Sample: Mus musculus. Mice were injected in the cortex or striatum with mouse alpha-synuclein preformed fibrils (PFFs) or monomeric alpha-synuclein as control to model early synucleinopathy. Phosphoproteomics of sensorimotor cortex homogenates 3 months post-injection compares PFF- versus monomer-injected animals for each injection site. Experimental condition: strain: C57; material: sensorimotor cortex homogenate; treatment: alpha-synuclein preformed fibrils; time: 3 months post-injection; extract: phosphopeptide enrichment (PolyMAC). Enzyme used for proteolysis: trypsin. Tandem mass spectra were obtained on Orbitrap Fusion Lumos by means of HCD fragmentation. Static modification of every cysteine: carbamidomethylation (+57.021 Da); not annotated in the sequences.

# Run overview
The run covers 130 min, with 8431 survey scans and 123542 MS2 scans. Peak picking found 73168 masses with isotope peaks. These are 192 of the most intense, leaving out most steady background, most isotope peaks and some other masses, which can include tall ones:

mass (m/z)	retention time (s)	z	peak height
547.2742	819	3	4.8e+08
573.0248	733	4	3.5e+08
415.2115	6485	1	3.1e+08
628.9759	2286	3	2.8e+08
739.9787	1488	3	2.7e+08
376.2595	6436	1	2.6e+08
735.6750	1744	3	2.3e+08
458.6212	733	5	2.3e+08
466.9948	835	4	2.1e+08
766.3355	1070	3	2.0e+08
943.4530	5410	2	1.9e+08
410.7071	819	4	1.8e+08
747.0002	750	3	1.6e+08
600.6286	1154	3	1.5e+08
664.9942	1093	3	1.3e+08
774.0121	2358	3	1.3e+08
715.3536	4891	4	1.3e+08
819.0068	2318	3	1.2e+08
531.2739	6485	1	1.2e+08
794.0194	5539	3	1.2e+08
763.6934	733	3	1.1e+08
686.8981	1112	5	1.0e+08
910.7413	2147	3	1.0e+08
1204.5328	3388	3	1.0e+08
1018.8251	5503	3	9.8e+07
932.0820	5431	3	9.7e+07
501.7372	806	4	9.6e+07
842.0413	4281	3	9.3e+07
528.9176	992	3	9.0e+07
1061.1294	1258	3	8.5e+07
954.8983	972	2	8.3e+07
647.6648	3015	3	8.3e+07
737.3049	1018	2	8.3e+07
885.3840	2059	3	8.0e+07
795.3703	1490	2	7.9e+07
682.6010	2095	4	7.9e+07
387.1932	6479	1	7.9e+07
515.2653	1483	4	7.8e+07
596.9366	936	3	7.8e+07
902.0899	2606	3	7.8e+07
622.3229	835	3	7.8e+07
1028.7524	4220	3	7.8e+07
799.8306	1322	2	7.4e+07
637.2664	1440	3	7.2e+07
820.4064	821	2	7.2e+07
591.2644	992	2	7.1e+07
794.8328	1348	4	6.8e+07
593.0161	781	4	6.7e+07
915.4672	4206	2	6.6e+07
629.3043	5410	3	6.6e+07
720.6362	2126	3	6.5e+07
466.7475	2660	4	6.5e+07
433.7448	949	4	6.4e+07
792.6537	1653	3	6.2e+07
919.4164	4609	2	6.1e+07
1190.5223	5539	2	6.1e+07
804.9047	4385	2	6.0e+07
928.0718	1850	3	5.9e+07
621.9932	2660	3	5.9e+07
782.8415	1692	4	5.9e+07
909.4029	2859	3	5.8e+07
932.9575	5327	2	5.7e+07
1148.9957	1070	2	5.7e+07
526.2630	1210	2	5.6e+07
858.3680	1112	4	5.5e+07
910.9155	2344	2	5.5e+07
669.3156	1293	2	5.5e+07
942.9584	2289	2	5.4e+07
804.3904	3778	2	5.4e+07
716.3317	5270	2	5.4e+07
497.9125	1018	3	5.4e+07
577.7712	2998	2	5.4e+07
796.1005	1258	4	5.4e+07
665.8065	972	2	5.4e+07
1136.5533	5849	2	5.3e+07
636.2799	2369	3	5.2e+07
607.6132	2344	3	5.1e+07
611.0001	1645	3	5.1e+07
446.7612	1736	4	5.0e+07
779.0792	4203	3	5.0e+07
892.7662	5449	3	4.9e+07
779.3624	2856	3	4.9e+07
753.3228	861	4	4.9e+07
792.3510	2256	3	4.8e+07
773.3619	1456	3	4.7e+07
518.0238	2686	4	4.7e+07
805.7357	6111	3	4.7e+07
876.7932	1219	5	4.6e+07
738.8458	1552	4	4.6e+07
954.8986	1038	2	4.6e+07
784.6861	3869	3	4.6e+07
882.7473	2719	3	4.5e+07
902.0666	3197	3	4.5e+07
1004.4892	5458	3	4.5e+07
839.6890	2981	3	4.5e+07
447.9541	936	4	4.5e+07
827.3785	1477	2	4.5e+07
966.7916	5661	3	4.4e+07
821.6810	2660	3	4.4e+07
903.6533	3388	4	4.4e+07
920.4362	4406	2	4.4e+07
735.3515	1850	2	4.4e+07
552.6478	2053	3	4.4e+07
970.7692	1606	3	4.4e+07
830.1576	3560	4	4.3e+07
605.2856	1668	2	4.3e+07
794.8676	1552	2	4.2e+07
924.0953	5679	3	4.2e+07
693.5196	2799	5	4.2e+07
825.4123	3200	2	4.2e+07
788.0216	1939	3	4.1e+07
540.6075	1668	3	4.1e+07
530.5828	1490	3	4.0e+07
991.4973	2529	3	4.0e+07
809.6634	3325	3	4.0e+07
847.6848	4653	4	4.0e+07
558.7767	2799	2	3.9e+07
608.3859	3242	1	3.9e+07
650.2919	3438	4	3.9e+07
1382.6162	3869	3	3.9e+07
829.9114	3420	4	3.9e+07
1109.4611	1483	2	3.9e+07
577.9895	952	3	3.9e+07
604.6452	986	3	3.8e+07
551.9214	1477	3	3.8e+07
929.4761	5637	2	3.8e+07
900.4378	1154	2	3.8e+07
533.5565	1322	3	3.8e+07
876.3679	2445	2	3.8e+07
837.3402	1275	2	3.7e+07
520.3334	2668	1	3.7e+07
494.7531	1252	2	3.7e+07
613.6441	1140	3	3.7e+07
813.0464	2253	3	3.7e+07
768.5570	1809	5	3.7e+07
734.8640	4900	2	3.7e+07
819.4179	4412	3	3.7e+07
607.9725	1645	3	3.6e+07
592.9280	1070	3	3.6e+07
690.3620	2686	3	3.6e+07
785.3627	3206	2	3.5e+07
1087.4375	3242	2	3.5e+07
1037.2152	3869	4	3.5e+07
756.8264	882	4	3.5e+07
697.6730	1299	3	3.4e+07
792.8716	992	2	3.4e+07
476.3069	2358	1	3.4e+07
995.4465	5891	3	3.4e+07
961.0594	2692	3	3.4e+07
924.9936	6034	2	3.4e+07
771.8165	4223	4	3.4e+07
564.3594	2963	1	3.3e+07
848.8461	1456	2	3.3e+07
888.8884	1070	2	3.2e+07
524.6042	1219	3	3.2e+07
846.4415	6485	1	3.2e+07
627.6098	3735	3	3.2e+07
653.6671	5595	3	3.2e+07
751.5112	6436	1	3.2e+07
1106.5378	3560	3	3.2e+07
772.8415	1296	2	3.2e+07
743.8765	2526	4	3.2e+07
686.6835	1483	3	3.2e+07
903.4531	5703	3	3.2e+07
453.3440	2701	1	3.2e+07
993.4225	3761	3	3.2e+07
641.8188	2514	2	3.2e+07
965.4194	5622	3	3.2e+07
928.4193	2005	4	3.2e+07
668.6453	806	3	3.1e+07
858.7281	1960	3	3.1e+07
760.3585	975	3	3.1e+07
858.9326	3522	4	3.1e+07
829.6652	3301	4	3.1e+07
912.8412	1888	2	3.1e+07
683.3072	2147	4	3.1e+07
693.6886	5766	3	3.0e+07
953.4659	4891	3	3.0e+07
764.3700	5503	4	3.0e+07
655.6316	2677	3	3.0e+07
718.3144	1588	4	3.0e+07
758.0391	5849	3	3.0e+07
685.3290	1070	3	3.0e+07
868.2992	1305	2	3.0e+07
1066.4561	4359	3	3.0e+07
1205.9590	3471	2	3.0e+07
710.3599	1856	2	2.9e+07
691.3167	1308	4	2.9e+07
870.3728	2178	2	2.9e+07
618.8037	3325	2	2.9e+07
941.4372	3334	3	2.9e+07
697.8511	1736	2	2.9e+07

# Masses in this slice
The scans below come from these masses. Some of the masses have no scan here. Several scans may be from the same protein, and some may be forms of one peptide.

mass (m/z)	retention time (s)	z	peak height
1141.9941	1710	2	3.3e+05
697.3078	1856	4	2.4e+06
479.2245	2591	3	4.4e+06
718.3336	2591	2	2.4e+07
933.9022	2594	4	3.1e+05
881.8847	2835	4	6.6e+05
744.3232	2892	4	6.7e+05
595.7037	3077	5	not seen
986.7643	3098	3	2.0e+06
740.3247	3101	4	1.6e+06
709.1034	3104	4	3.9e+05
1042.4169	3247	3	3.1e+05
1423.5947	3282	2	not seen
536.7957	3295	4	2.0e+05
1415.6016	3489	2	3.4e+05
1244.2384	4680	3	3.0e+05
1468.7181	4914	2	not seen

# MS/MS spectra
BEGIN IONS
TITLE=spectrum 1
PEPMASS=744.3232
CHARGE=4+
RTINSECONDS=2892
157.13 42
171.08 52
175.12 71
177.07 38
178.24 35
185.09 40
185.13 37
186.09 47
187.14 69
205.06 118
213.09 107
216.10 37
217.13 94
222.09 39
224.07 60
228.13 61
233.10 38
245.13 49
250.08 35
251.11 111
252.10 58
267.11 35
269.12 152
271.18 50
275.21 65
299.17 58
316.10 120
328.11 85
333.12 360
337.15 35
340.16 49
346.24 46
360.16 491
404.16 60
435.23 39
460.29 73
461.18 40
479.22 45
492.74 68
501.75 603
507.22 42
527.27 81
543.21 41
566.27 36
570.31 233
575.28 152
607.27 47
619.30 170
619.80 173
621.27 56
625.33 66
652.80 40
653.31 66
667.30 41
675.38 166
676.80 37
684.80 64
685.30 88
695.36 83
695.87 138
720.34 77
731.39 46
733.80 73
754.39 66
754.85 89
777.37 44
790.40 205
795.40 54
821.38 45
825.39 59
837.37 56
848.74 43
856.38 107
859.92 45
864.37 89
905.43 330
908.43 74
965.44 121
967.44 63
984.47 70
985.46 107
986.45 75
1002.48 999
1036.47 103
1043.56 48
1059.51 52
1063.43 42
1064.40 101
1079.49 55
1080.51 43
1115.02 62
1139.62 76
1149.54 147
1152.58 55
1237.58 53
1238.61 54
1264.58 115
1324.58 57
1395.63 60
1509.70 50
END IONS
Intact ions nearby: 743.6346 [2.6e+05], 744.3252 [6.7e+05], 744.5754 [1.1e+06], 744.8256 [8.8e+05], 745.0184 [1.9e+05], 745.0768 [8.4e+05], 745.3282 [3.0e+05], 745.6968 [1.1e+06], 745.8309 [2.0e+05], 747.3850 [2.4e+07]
What each peak is: y2 +KK (275.21), y3 +A (346.24), y4 +N (460.29), y6 +SQ (675.38), y7 +D (790.40), y8 +D (905.43), y9 +P (1002.48), y9++ (501.75), y10 +F (1149.54), y10++ (575.28), y11 +D (1264.58), y13++ +PF (754.85), b2 +M(ox)G (205.06), b3 +Q (333.12), b4 +A (404.16), b5 +G (461.18), y9-H2O (984.47), y9-NH3 (985.46), y9-H2O++ (492.74), y10-H2O++ (566.27), y20-NH3++ (1115.02), b3-CH4SO (269.12), b3-NH3 (316.10), b4-CH4SO (340.16), b14-H3PO4++ (684.80), b17-H3PO4++ (864.37), a2 (177.07), internal PD-CO (185.09), internal GQ (186.09), internal PD (213.09), internal SQ (216.10), internal PF-CO (217.13), internal PF (245.13), internal PDD (328.11), internal PFD (360.16), internal PFDF (507.22), b14-H3PO4++ isotope (685.30)
Rank 1: M(ox)GQAGS(ph)TISNSHAQPFDFPDDSQNAKK
Reliability: speculative
Other candidates: M(ox)GQAGST(ph)ISNSHAQPFDFPDDSQNAKK (speculative); M(ox)GQAGSTIS(ph)NSHAQPFDFPDDSQNAKK (speculative); M(ox)GQAGSTISNS(ph)HAQPFDFPDDSQNAKK (speculative)
The peaks do not settle the modification site.
Source protein: Gap junction alpha-1 protein (Gja1, P23242)

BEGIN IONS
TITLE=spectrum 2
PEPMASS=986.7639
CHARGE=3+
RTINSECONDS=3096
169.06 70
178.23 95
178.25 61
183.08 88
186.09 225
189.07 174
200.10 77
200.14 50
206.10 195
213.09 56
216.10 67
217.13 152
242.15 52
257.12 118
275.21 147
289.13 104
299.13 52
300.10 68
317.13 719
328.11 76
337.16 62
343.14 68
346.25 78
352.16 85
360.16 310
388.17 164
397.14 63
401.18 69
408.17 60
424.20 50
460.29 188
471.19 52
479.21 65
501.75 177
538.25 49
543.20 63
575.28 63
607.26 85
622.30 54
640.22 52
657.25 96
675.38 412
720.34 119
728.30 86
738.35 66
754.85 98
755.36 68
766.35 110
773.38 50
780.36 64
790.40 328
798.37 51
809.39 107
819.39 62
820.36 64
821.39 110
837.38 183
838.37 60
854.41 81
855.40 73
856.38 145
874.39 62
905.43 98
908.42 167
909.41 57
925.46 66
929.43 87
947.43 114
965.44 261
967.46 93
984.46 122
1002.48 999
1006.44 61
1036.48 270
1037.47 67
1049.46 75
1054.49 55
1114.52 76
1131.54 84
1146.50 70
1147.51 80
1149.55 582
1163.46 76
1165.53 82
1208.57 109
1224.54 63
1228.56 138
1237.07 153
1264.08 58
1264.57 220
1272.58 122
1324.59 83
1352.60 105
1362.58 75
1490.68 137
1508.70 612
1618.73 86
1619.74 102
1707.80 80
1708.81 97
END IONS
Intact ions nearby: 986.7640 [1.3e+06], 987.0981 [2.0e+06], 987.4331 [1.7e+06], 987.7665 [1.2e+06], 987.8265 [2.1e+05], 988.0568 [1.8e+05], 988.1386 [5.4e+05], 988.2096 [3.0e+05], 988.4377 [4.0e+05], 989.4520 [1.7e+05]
What each peak is: y2 +KK (275.21), y3 +A (346.25), y4 +N (460.29), y6 +SQ (675.38), y7 +D (790.40), y8 +D (905.43), y9 +P (1002.48), y9++ (501.75), y10 +F (1149.55), y10++ (575.28), y11 +D (1264.57), y13 +PF (1508.70), y13++ (754.85), y15 +AQ (1707.80), y15++ (854.41), b2 +MG (189.07), b3 +Q (317.13), b4 +A (388.17), b10 (947.43), y7-NH3 (773.38), y9-H2O (984.46), y10-H2O (1131.54), y13-H2O (1490.68), y14-NH3 (1619.74), y20-H3PO4++ (1114.52), y22-H3PO4++ (1208.57), y23-H3PO4++ (1237.07), y24-H3PO4++ (1272.58), b3-NH3 (300.10), b13-H3PO4 (1224.54), b14-H3PO4 (1352.60), b17-H3PO4++ (856.38), a3 (289.13), internal GQ (186.09), internal QA (200.10), internal AK (200.14), internal PD (213.09), internal SQ (216.10), internal GQA (257.12), internal PDD (328.11), internal HAQ (337.16), internal PFD (360.16), internal SQNA (401.18), internal PDDSQ (543.20), internal PDDSQN (657.25), y15 isotope (1708.81)
Rank 1: MGQAGSTISNS(ph)HAQPFDFPDDSQNAKK
Reliability: tentative
Other candidates: MGQAGSTIS(ph)NSHAQPFDFPDDSQNAKK (tentative)
The peaks do not settle the modification site.
Source protein: Gap junction alpha-1 protein (Gja1, P23242)

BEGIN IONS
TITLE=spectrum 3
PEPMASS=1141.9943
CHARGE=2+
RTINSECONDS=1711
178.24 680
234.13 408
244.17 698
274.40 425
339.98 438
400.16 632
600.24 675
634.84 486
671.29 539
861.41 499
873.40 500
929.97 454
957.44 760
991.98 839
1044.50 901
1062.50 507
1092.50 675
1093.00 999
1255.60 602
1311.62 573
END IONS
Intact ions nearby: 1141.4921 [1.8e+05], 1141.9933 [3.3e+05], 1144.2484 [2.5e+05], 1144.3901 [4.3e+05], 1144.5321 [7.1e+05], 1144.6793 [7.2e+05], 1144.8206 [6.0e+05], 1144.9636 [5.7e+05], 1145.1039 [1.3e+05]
What each peak is: y2 +PK (244.17), b5 (600.24), b6 +A (671.29), y9-H3PO4 (957.44), y10-H3PO4 (1044.50), y13-H3PO4 (1311.62), y17-H3PO4++ (861.41), prec-H3PO4++ (1092.50), prec-H3PO4++ isotope (1093.00)
Rank 1: SDPYHATTGPLSPSKDCGS(ph)PK picked at isotope +1
Reliability: fair
Other candidates: SDPYHATTGPLSPS(ph)KDCGSPK picked at isotope +1 (speculative)
The peaks do not settle the modification site.
Source protein: Gap junction alpha-1 protein (Gja1, P23242), if the peptide is right

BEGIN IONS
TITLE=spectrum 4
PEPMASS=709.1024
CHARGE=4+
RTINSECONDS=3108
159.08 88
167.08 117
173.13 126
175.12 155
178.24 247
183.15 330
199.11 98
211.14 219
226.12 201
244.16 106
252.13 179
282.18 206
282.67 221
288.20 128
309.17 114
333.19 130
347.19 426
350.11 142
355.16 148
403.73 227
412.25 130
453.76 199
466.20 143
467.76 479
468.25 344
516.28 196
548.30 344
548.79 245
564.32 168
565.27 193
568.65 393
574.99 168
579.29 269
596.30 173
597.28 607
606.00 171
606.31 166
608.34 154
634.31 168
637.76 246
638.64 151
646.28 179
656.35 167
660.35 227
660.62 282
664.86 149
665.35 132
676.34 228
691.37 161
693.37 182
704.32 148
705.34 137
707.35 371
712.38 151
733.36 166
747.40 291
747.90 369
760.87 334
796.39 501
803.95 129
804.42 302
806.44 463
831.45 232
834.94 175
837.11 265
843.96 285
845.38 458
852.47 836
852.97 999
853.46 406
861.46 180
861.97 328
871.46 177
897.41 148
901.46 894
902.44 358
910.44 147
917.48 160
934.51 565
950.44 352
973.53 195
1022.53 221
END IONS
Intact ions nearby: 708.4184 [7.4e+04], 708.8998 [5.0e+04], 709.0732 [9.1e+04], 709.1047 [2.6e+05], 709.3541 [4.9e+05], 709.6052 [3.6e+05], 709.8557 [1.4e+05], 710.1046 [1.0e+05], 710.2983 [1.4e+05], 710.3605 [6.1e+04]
What each peak is: y1 +R (175.12), y14++ (845.38), y16++ +PL (950.44), y24+++ (902.44), b6 (564.32), b6++ (282.67), b7 +E (693.37), b7++ (347.19), b8 +L (806.44), b8++ (403.73), b9 +Q (934.51), b9++ (467.76), b10++ +P (516.28), b12++ +LA (608.34), y10-H3PO4++ (597.28), y10-NH3++ (637.76), y12-H3PO4++ (704.32), y13-H3PO4++ (760.87), y14-H3PO4++ (796.39), y16-H3PO4++ (901.46), b2-NH3 (211.14), b3-NH3 (282.18), b7-NH3 (676.34), b9-NH3 (917.48)
Rank 1: KVAAGHELQPLAIVDQRPSS(ph)RASS(ph)R
Reliability: speculative
Other candidates: KVAAGHELQPLAIVDQRPS(ph)SRASS(ph)R (speculative); KVAAGHELQPLAIVDQRPSSRAS(ph)S(ph)R (speculative); KVAAGHELQPLAIVDQRPS(ph)S(ph)RASSR (speculative)
The peaks do not settle the modification site.
Source protein: Gap junction alpha-1 protein (Gja1, P23242), if the peptide is right

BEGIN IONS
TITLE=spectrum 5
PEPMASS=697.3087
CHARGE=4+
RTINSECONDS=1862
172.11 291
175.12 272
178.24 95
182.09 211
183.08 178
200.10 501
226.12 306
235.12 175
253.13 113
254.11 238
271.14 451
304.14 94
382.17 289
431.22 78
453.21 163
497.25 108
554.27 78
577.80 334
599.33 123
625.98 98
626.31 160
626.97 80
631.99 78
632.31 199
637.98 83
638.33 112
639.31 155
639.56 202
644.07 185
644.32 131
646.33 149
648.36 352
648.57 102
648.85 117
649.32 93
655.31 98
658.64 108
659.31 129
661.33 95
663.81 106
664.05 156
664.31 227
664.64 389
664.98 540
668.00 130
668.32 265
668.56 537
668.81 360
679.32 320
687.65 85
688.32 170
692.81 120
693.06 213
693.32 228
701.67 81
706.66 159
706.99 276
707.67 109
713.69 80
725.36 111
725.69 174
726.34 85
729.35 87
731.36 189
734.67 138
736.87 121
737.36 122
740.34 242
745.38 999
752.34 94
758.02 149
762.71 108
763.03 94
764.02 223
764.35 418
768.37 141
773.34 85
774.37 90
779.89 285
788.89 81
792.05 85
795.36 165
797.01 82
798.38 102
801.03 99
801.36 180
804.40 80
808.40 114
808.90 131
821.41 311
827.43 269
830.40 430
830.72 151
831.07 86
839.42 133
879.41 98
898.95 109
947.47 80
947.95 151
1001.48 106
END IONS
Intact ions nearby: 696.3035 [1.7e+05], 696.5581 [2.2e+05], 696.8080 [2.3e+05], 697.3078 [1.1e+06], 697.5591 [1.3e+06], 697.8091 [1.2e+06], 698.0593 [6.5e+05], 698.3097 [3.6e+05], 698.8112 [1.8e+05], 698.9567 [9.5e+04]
What each peak is: y1 +R (175.12), y5 (599.33), y7 +PM (827.43), y11++ (577.80), y12++ +H (646.33), y12+++ (431.22), y14++ +PT (745.38), y14+++ (497.25), y16++ +TS(ph) (879.41), y18+++ +PH (664.64), b2 +QA (200.10), b3 +A (271.14), y14-NH3++ (736.87), y15-H3PO4++ (779.89), y17-H3PO4++ (898.95), y18-H3PO4++ (947.47), b2-H2O (182.09), b2-NH3 (183.08), b3-H2O (253.13), b3-NH3 (254.11), b4-NH3 (382.17), b5-NH3 (453.21), a2 (172.11), prec-NH3++++ (693.06), y18+++ isotope (664.98)
Rank 1: QAAQATGS(ph)PHTS(ph)PTHGGGRPMPMPVR
Reliability: fair
Other candidates: QAAQAT(ph)GSPHTS(ph)PTHGGGRPMPMPVR (speculative)
The peaks do not settle the modification site.
Source protein: Dystrobrevin (Dtnb, G3UXK0)

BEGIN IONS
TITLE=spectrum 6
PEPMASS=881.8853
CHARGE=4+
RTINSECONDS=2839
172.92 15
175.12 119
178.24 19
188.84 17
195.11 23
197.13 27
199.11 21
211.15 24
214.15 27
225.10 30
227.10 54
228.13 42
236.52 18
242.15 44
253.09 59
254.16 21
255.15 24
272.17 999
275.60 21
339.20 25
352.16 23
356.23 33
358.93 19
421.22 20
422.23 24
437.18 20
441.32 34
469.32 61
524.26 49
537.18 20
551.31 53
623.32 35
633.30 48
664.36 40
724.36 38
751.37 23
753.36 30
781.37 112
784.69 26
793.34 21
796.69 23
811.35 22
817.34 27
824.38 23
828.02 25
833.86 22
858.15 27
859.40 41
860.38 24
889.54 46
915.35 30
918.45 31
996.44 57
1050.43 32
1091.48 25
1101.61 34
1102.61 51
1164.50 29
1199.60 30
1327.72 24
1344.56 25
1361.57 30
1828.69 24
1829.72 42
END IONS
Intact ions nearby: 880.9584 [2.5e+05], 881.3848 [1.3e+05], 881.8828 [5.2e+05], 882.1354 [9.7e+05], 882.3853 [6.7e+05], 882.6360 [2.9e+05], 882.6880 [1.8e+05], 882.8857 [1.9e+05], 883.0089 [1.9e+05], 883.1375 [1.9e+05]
What each peak is: y1 +R (175.12), y2 +P (272.17), y4 +HD (524.26), y5 +V (623.32), y8 +DEE (996.44), y11 +DSY (1361.57), b3 +KVQ (356.23), b4 +I (469.32), b8 (889.54), b10 +PD (1101.61), b10++ (551.31), b12 +PE (1327.72), b12++ (664.36), y2-NH3 (255.15), y11-NH3 (1344.56), y18-H3PO4++ (1050.43), b2-NH3 (211.15), b3-NH3 (339.20), a4 (441.32), internal PV (197.13), internal PE-CO (199.11), internal QI-CO (214.15), internal SH (225.10), internal PE (227.10), internal VQ (228.13), internal QI (242.15), internal HD (253.09), internal PVSH (421.22), internal YDEE (537.18), internal PVSHPD (633.30)
Rank 1: KVQIPVSHPDPEPVS(ph)DNEDDSYDEEVHDPR
Reliability: fair
Other candidates: KVQIPVSHPDPEPVSDNEDDS(ph)YDEEVHDPR (speculative)
The peaks do not settle the modification site.
Source protein: Tight junction protein 1 (Tjp1, P39447)

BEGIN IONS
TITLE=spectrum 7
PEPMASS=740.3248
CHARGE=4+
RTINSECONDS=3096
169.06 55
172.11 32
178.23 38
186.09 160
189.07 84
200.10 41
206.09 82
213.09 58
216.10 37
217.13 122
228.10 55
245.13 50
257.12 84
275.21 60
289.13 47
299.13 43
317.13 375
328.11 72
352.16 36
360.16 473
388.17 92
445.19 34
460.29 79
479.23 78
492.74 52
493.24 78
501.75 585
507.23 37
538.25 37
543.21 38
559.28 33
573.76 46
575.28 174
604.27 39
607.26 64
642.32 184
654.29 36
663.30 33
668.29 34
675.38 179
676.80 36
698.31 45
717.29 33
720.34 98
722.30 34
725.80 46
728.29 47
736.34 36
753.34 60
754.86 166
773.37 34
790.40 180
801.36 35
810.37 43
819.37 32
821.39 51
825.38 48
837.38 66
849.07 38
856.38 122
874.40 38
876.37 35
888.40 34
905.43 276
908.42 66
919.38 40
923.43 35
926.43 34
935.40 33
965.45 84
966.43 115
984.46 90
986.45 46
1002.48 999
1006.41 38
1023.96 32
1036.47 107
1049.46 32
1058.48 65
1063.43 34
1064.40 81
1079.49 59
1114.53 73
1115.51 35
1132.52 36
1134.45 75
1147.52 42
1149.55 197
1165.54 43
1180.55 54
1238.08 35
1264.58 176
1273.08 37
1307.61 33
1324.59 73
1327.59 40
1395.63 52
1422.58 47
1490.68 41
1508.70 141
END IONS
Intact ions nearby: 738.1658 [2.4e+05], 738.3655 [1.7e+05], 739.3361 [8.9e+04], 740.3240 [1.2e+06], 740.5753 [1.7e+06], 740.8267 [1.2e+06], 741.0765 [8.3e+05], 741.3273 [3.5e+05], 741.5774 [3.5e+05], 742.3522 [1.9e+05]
What each peak is: y2 +KK (275.21), y4 +NA (460.29), y6 +SQ (675.38), y7 +D (790.40), y8 +D (905.43), y9 +P (1002.48), y9++ (501.75), y10 +F (1149.55), y10++ (575.28), y11 +D (1264.58), y13 +PF (1508.70), y13++ (754.86), b2 +MG (189.07), b3 +Q (317.13), b4 +A (388.17), b5 +G (445.19), b14++ (725.80), y8-NH3 (888.40), y9-H2O++ (492.74), y10-NH3 (1132.52), y13-H2O (1490.68), y14-NH3++ (810.37), y20-H3PO4++ (1114.53), b14-H3PO4++ (676.80), b17-H3PO4++ (856.38), a3 (289.13), internal QA-CO (172.11), internal GQ (186.09), internal QA (200.10), internal PD (213.09), internal SQ (216.10), internal PF-CO (217.13), internal PF (245.13), internal GQA (257.12), internal PDD (328.11), internal PFD (360.16), internal PFDF (507.23)
Rank 1: MGQAGSTIS(ph)NSHAQPFDFPDDSQNAKK
Reliability: tentative
Other candidates: MGQAGSTISNS(ph)HAQPFDFPDDSQNAKK (speculative); MGQAGS(ph)TISNSHAQPFDFPDDSQNAKK (speculative); MGQAGST(ph)ISNSHAQPFDFPDDSQNAKK (speculative)
The peaks do not settle the modification site.
Source protein: Gap junction alpha-1 protein (Gja1, P23242)

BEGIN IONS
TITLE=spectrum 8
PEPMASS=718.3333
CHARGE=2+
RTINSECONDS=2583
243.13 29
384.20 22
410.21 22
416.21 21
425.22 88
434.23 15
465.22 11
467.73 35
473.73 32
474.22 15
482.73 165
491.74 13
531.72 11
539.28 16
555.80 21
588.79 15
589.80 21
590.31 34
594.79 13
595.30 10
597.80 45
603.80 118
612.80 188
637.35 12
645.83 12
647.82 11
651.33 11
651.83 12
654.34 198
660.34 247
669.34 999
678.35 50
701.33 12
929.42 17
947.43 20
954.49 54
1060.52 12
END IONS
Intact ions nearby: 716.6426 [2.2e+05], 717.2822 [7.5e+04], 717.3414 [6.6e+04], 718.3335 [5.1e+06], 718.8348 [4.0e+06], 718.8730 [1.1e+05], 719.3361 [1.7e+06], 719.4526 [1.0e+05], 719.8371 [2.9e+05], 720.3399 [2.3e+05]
What each peak is: y6 (701.33), y8 +PR (954.49), y9++ +R (555.80), b9++ (531.72), y2-H2O (243.13), y10-H3PO4++ (590.31), b4-H3PO4 (384.20), b6-H3PO4 (637.35), b8-H3PO4++ (425.22), b9-H3PO4++ (482.73), b10-H3PO4++ (539.28), b11-H3PO4++ (603.80), prec-H3PO4++ (669.34)
Rank 1: ASS(ph)RPRPDDLEI
Reliability: good
Other candidates: AS(ph)SRPRPDDLEI (speculative)
The peaks do not settle the modification site.
Source protein: Gap junction alpha-1 protein (Gja1, P23242)

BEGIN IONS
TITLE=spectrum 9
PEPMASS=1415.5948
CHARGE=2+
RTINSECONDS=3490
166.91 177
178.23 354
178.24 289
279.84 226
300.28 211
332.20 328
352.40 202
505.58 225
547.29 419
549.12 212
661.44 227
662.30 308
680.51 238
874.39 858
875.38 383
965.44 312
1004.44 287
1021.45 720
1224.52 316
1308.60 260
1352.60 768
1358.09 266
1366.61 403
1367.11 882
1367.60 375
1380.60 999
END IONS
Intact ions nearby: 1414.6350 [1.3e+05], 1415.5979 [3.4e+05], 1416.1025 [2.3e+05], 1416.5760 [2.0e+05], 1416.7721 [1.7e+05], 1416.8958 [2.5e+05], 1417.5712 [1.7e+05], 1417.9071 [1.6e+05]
What each peak is: y3 +NAK (332.20), y5 +SQ (547.29), y6 +D (662.30), y8 +PD (874.39), y9 +F (1021.45), y12 +PFD (1380.60), y9-NH3 (1004.44), b13-H3PO4 (1224.52), b14-H3PO4 (1352.60), prec-H3PO4++ (1366.61), prec-H3PO4++ isotope (1367.11)
Rank 1: MGQAGSTISNS(ph)HAQPFDFPDDSQNAK
Reliability: speculative
Other candidates: MGQAGSTIS(ph)NSHAQPFDFPDDSQNAK (speculative); MGQAGS(ph)TISNSHAQPFDFPDDSQNAK (speculative); MGQAGST(ph)ISNSHAQPFDFPDDSQNAK (speculative)
The peaks do not settle the modification site.
Source protein: Gap junction alpha-1 protein (Gja1, P23242)

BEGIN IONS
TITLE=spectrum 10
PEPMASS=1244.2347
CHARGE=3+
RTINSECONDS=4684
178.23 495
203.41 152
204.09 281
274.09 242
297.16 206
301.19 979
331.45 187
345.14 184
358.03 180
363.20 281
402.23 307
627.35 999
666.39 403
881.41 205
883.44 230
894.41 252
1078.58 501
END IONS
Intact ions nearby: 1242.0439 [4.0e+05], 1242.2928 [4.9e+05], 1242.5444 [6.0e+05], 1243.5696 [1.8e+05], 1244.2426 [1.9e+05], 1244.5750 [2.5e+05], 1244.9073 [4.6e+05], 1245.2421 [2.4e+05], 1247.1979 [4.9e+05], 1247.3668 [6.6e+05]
What each peak is: y3 +PGK (301.19), y4 +T (402.23), y7 +PGA (627.35), y12 (1078.58)
Rank 1: AMVADNSVGDIES(ph)PVTPSTPGSPPVS(ph)PGPLSPGATPGK
Reliability: speculative
Other candidates: AMVADNSVGDIESPVT(ph)PSTPGSPPVS(ph)PGPLSPGATPGK (speculative); AMVADNSVGDIESPVTPSTPGS(ph)PPVS(ph)PGPLSPGATPGK (speculative); AMVADNSVGDIESPVTPST(ph)PGSPPVS(ph)PGPLSPGATPGK (speculative)
The peaks do not settle the modification site.
Source protein: RELT-like protein 1 (Rell1, Q8K2J7), if the peptide is right

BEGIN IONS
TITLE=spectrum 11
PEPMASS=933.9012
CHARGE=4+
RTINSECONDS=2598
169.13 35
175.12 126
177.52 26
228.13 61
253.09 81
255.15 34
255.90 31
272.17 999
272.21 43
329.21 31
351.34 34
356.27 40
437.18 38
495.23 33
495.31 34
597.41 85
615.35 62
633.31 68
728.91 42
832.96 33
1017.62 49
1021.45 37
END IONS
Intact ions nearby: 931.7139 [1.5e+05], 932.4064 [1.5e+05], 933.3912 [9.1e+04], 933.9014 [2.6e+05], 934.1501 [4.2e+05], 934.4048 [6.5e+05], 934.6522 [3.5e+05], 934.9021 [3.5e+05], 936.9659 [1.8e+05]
What each peak is: y1 +R (175.12), y2 +P (272.17), b3 +KKV (356.27), b5 +QI (597.41), b9 (1017.62), b11++ +PD (615.35), y2-NH3 (255.15), internal VQ (228.13), internal HD (253.09)
Rank 1: KKVQIPVSHPDPEPVS(ph)DNEDDS(ph)YDEEVHDPR
Reliability: speculative
Other candidates: KKVQIPVSHPDPEPVS(ph)DNEDDSY(ph)DEEVHDPR (speculative); KKVQIPVSHPDPEPVSDNEDDS(ph)Y(ph)DEEVHDPR (speculative)
The peaks do not settle the modification site.
Source protein: Tight junction protein 1 (Tjp1, P39447), if the peptide is right

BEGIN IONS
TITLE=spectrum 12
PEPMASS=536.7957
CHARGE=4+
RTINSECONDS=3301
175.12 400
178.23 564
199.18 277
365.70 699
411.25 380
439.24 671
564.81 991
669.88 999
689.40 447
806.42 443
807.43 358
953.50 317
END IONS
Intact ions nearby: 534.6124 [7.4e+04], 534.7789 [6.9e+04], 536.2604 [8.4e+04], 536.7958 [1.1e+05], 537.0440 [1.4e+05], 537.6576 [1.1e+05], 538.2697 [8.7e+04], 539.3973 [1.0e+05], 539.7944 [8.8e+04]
What each peak is: y1 +R (175.12), y6++ (365.70), y10++ (564.81), y12++ +PL (669.88), b8 (806.42)
Rank 1: VAAGHELQPLAIVDQRPSSR
Reliability: tentative
Other candidates: none
Source protein: Gap junction alpha-1 protein (Gja1, P23242), if the peptide is right

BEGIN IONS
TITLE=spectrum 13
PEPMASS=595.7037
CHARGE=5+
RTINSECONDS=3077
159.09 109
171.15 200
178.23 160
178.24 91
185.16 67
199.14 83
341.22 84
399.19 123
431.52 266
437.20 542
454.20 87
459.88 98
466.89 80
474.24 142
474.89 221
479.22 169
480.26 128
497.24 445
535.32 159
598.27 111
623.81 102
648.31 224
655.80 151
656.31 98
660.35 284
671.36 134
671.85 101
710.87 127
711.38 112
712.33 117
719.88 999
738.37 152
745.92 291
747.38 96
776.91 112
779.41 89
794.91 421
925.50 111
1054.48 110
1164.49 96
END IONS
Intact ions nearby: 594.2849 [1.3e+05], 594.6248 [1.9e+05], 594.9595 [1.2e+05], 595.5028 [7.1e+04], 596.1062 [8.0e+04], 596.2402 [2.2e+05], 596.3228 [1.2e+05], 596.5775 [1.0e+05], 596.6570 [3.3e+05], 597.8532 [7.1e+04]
What each peak is: y6 (660.35), y8 +HK (925.50), y12++ (671.36), y13++ +P (719.88), y13+++ (480.26), b6++ (399.19), b9++ +FNH (598.27), b10+++ +N (437.20), b11+++ +L (474.89), y13-H2O++ (710.87), y13-NH3++ (711.38), b4-H3PO4 (474.24), internal NLL (341.22), internal PKFNHN (738.37)
Rank 1: KFES(ph)PKFNHNLLPSETVHKPELSSK picked at isotope +1
Reliability: tentative
Other candidates: KFES(ph)PKFNHN(deam)LLPSETVHKPELSSK (speculative)
The extra dalton could be deamidation or an isotope peak.
Source protein: Tight junction protein 1 (Tjp1, P39447), if the peptide is right

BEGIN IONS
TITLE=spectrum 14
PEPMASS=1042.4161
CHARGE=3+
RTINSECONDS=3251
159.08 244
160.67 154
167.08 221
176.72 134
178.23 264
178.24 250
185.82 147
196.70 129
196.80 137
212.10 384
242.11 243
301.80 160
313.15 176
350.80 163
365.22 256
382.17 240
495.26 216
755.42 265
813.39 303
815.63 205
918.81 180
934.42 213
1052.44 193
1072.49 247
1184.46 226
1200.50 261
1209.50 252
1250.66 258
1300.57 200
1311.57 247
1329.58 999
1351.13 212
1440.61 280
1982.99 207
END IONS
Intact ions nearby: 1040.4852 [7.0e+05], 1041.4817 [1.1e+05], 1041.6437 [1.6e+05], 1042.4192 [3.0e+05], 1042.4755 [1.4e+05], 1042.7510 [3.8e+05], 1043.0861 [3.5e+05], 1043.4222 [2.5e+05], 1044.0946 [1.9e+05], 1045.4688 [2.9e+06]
What each peak is: y3 +AFK (365.22), y6 +FKD (755.42), y9 +SDD (1072.49), y11 +PC (1329.58), b2 +AS (159.08), y11-H2O (1311.57), y12-NH3 (1440.61), b3-H2O (212.10), b4-H2O (313.15)
Rank 1: ASATSLS(ph)GS(ph)DSETEGKQPCSDDFKDAFK
Reliability: speculative
Other candidates: ASATSLS(ph)GSDS(ph)ETEGKQPCSDDFKDAFK (speculative); ASATSLSGS(ph)DS(ph)ETEGKQPCSDDFKDAFK (speculative); ASATSLS(ph)GSDSET(ph)EGKQPCSDDFKDAFK (speculative)
The peaks do not settle the modification site.
Source protein: Cap-specific mRNA (nucleoside-2'-O-)-methyltransferase 1 (Cmtr1, Q9DBC3), if the peptide is right

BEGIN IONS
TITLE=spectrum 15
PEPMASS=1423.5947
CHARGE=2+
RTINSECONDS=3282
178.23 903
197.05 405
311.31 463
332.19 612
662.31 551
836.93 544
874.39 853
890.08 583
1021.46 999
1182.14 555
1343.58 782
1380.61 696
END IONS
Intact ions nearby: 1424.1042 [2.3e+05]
What each peak is: y3 +NAK (332.19), y6 +DSQ (662.31), y8 +PD (874.39), y9 +F (1021.46), y12 +PFD (1380.61)
Rank 1: M(ox)GQAGSTISNS(ph)HAQPFDFPDDSQNAK
Reliability: speculative
Other candidates: M(ox)GQAGSTIS(ph)NSHAQPFDFPDDSQNAK (speculative); M(ox)GQAGS(ph)TISNSHAQPFDFPDDSQNAK (speculative); M(ox)GQAGST(ph)ISNSHAQPFDFPDDSQNAK (speculative)
The peaks do not settle the modification site.
Source protein: Gap junction alpha-1 protein (Gja1, P23242), if the peptide is right

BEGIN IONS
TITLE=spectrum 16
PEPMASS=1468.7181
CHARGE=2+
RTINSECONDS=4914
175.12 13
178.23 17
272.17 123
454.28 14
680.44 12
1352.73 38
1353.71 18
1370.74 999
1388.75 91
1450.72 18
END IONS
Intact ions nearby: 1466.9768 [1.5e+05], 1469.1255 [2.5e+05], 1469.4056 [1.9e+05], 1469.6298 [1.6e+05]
What each peak is: y1 +R (175.12), y2 +P (272.17), b13 (1370.74), b13-H2O (1352.73), b13-NH3 (1353.71)
Rank 1: LQPMITSETGKALIQTCLNS(ph)PDSPPR picked at isotope +2
Reliability: speculative
Other candidates: LQPMITSETGKALIQTCLNSPDS(ph)PPR picked at isotope +2 (speculative)
The peaks do not settle the modification site.
Source protein: Serum response factor (Srf, Q9JM73), if the peptide is right

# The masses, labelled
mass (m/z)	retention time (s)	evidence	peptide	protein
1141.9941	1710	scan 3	SDPYHATTGPLSPSKDCGS(ph)PK picked at isotope +1 (uncertain)	Gja1, if the peptide is right
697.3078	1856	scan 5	QAAQATGS(ph)PHTS(ph)PTHGGGRPMPMPVR (site uncertain)	Dtnb
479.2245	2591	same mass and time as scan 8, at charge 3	ASS(ph)RPRPDDLEI (site uncertain)	Gja1
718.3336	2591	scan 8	ASS(ph)RPRPDDLEI (site uncertain)	Gja1
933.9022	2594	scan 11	KKVQIPVSHPDPEPVS(ph)DNEDDS(ph)YDEEVHDPR (only a guess)	Tjp1, if the peptide is right
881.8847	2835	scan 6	KVQIPVSHPDPEPVS(ph)DNEDDSYDEEVHDPR (site uncertain)	Tjp1
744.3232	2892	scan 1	M(ox)GQAGS(ph)TISNSHAQPFDFPDDSQNAKK (site uncertain)	Gja1
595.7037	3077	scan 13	KFES(ph)PKFNHNLLPSETVHKPELSSK picked at isotope +1 (uncertain)	Tjp1, if the peptide is right
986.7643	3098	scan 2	MGQAGSTISNS(ph)HAQPFDFPDDSQNAKK (site uncertain)	Gja1
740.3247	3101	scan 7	MGQAGSTIS(ph)NSHAQPFDFPDDSQNAKK (site uncertain)	Gja1
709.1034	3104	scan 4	KVAAGHELQPLAIVDQRPSS(ph)RASS(ph)R (only a guess)	Gja1, if the peptide is right
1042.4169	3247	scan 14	ASATSLS(ph)GS(ph)DSETEGKQPCSDDFKDAFK (only a guess)	Cmtr1, if the peptide is right
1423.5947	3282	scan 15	M(ox)GQAGSTISNS(ph)HAQPFDFPDDSQNAK (only a guess)	Gja1, if the peptide is right
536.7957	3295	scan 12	VAAGHELQPLAIVDQRPSSR (uncertain)	Gja1, if the peptide is right
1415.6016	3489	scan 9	MGQAGSTISNS(ph)HAQPFDFPDDSQNAK (site uncertain)	Gja1
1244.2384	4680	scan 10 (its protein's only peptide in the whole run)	AMVADNSVGDIES(ph)PVTPSTPGSPPVS(ph)PGPLSPGATPGK (only a guess)	Rell1, if the peptide is right (rests on one peptide)
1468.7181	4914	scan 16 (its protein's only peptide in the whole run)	LQPMITSETGKALIQTCLNS(ph)PDSPPR picked at isotope +2 (only a guess)	Srf, if the peptide is right (rests on one peptide)

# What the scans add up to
- Scans 1, 2, 7, 8 and 9: 3 peptides of Gap junction alpha-1 protein (Gja1, P23242). These scans cover residues 320-346 and 371-382 of its 382 residues. Scans 3, 4, 12 and 15 may belong here too.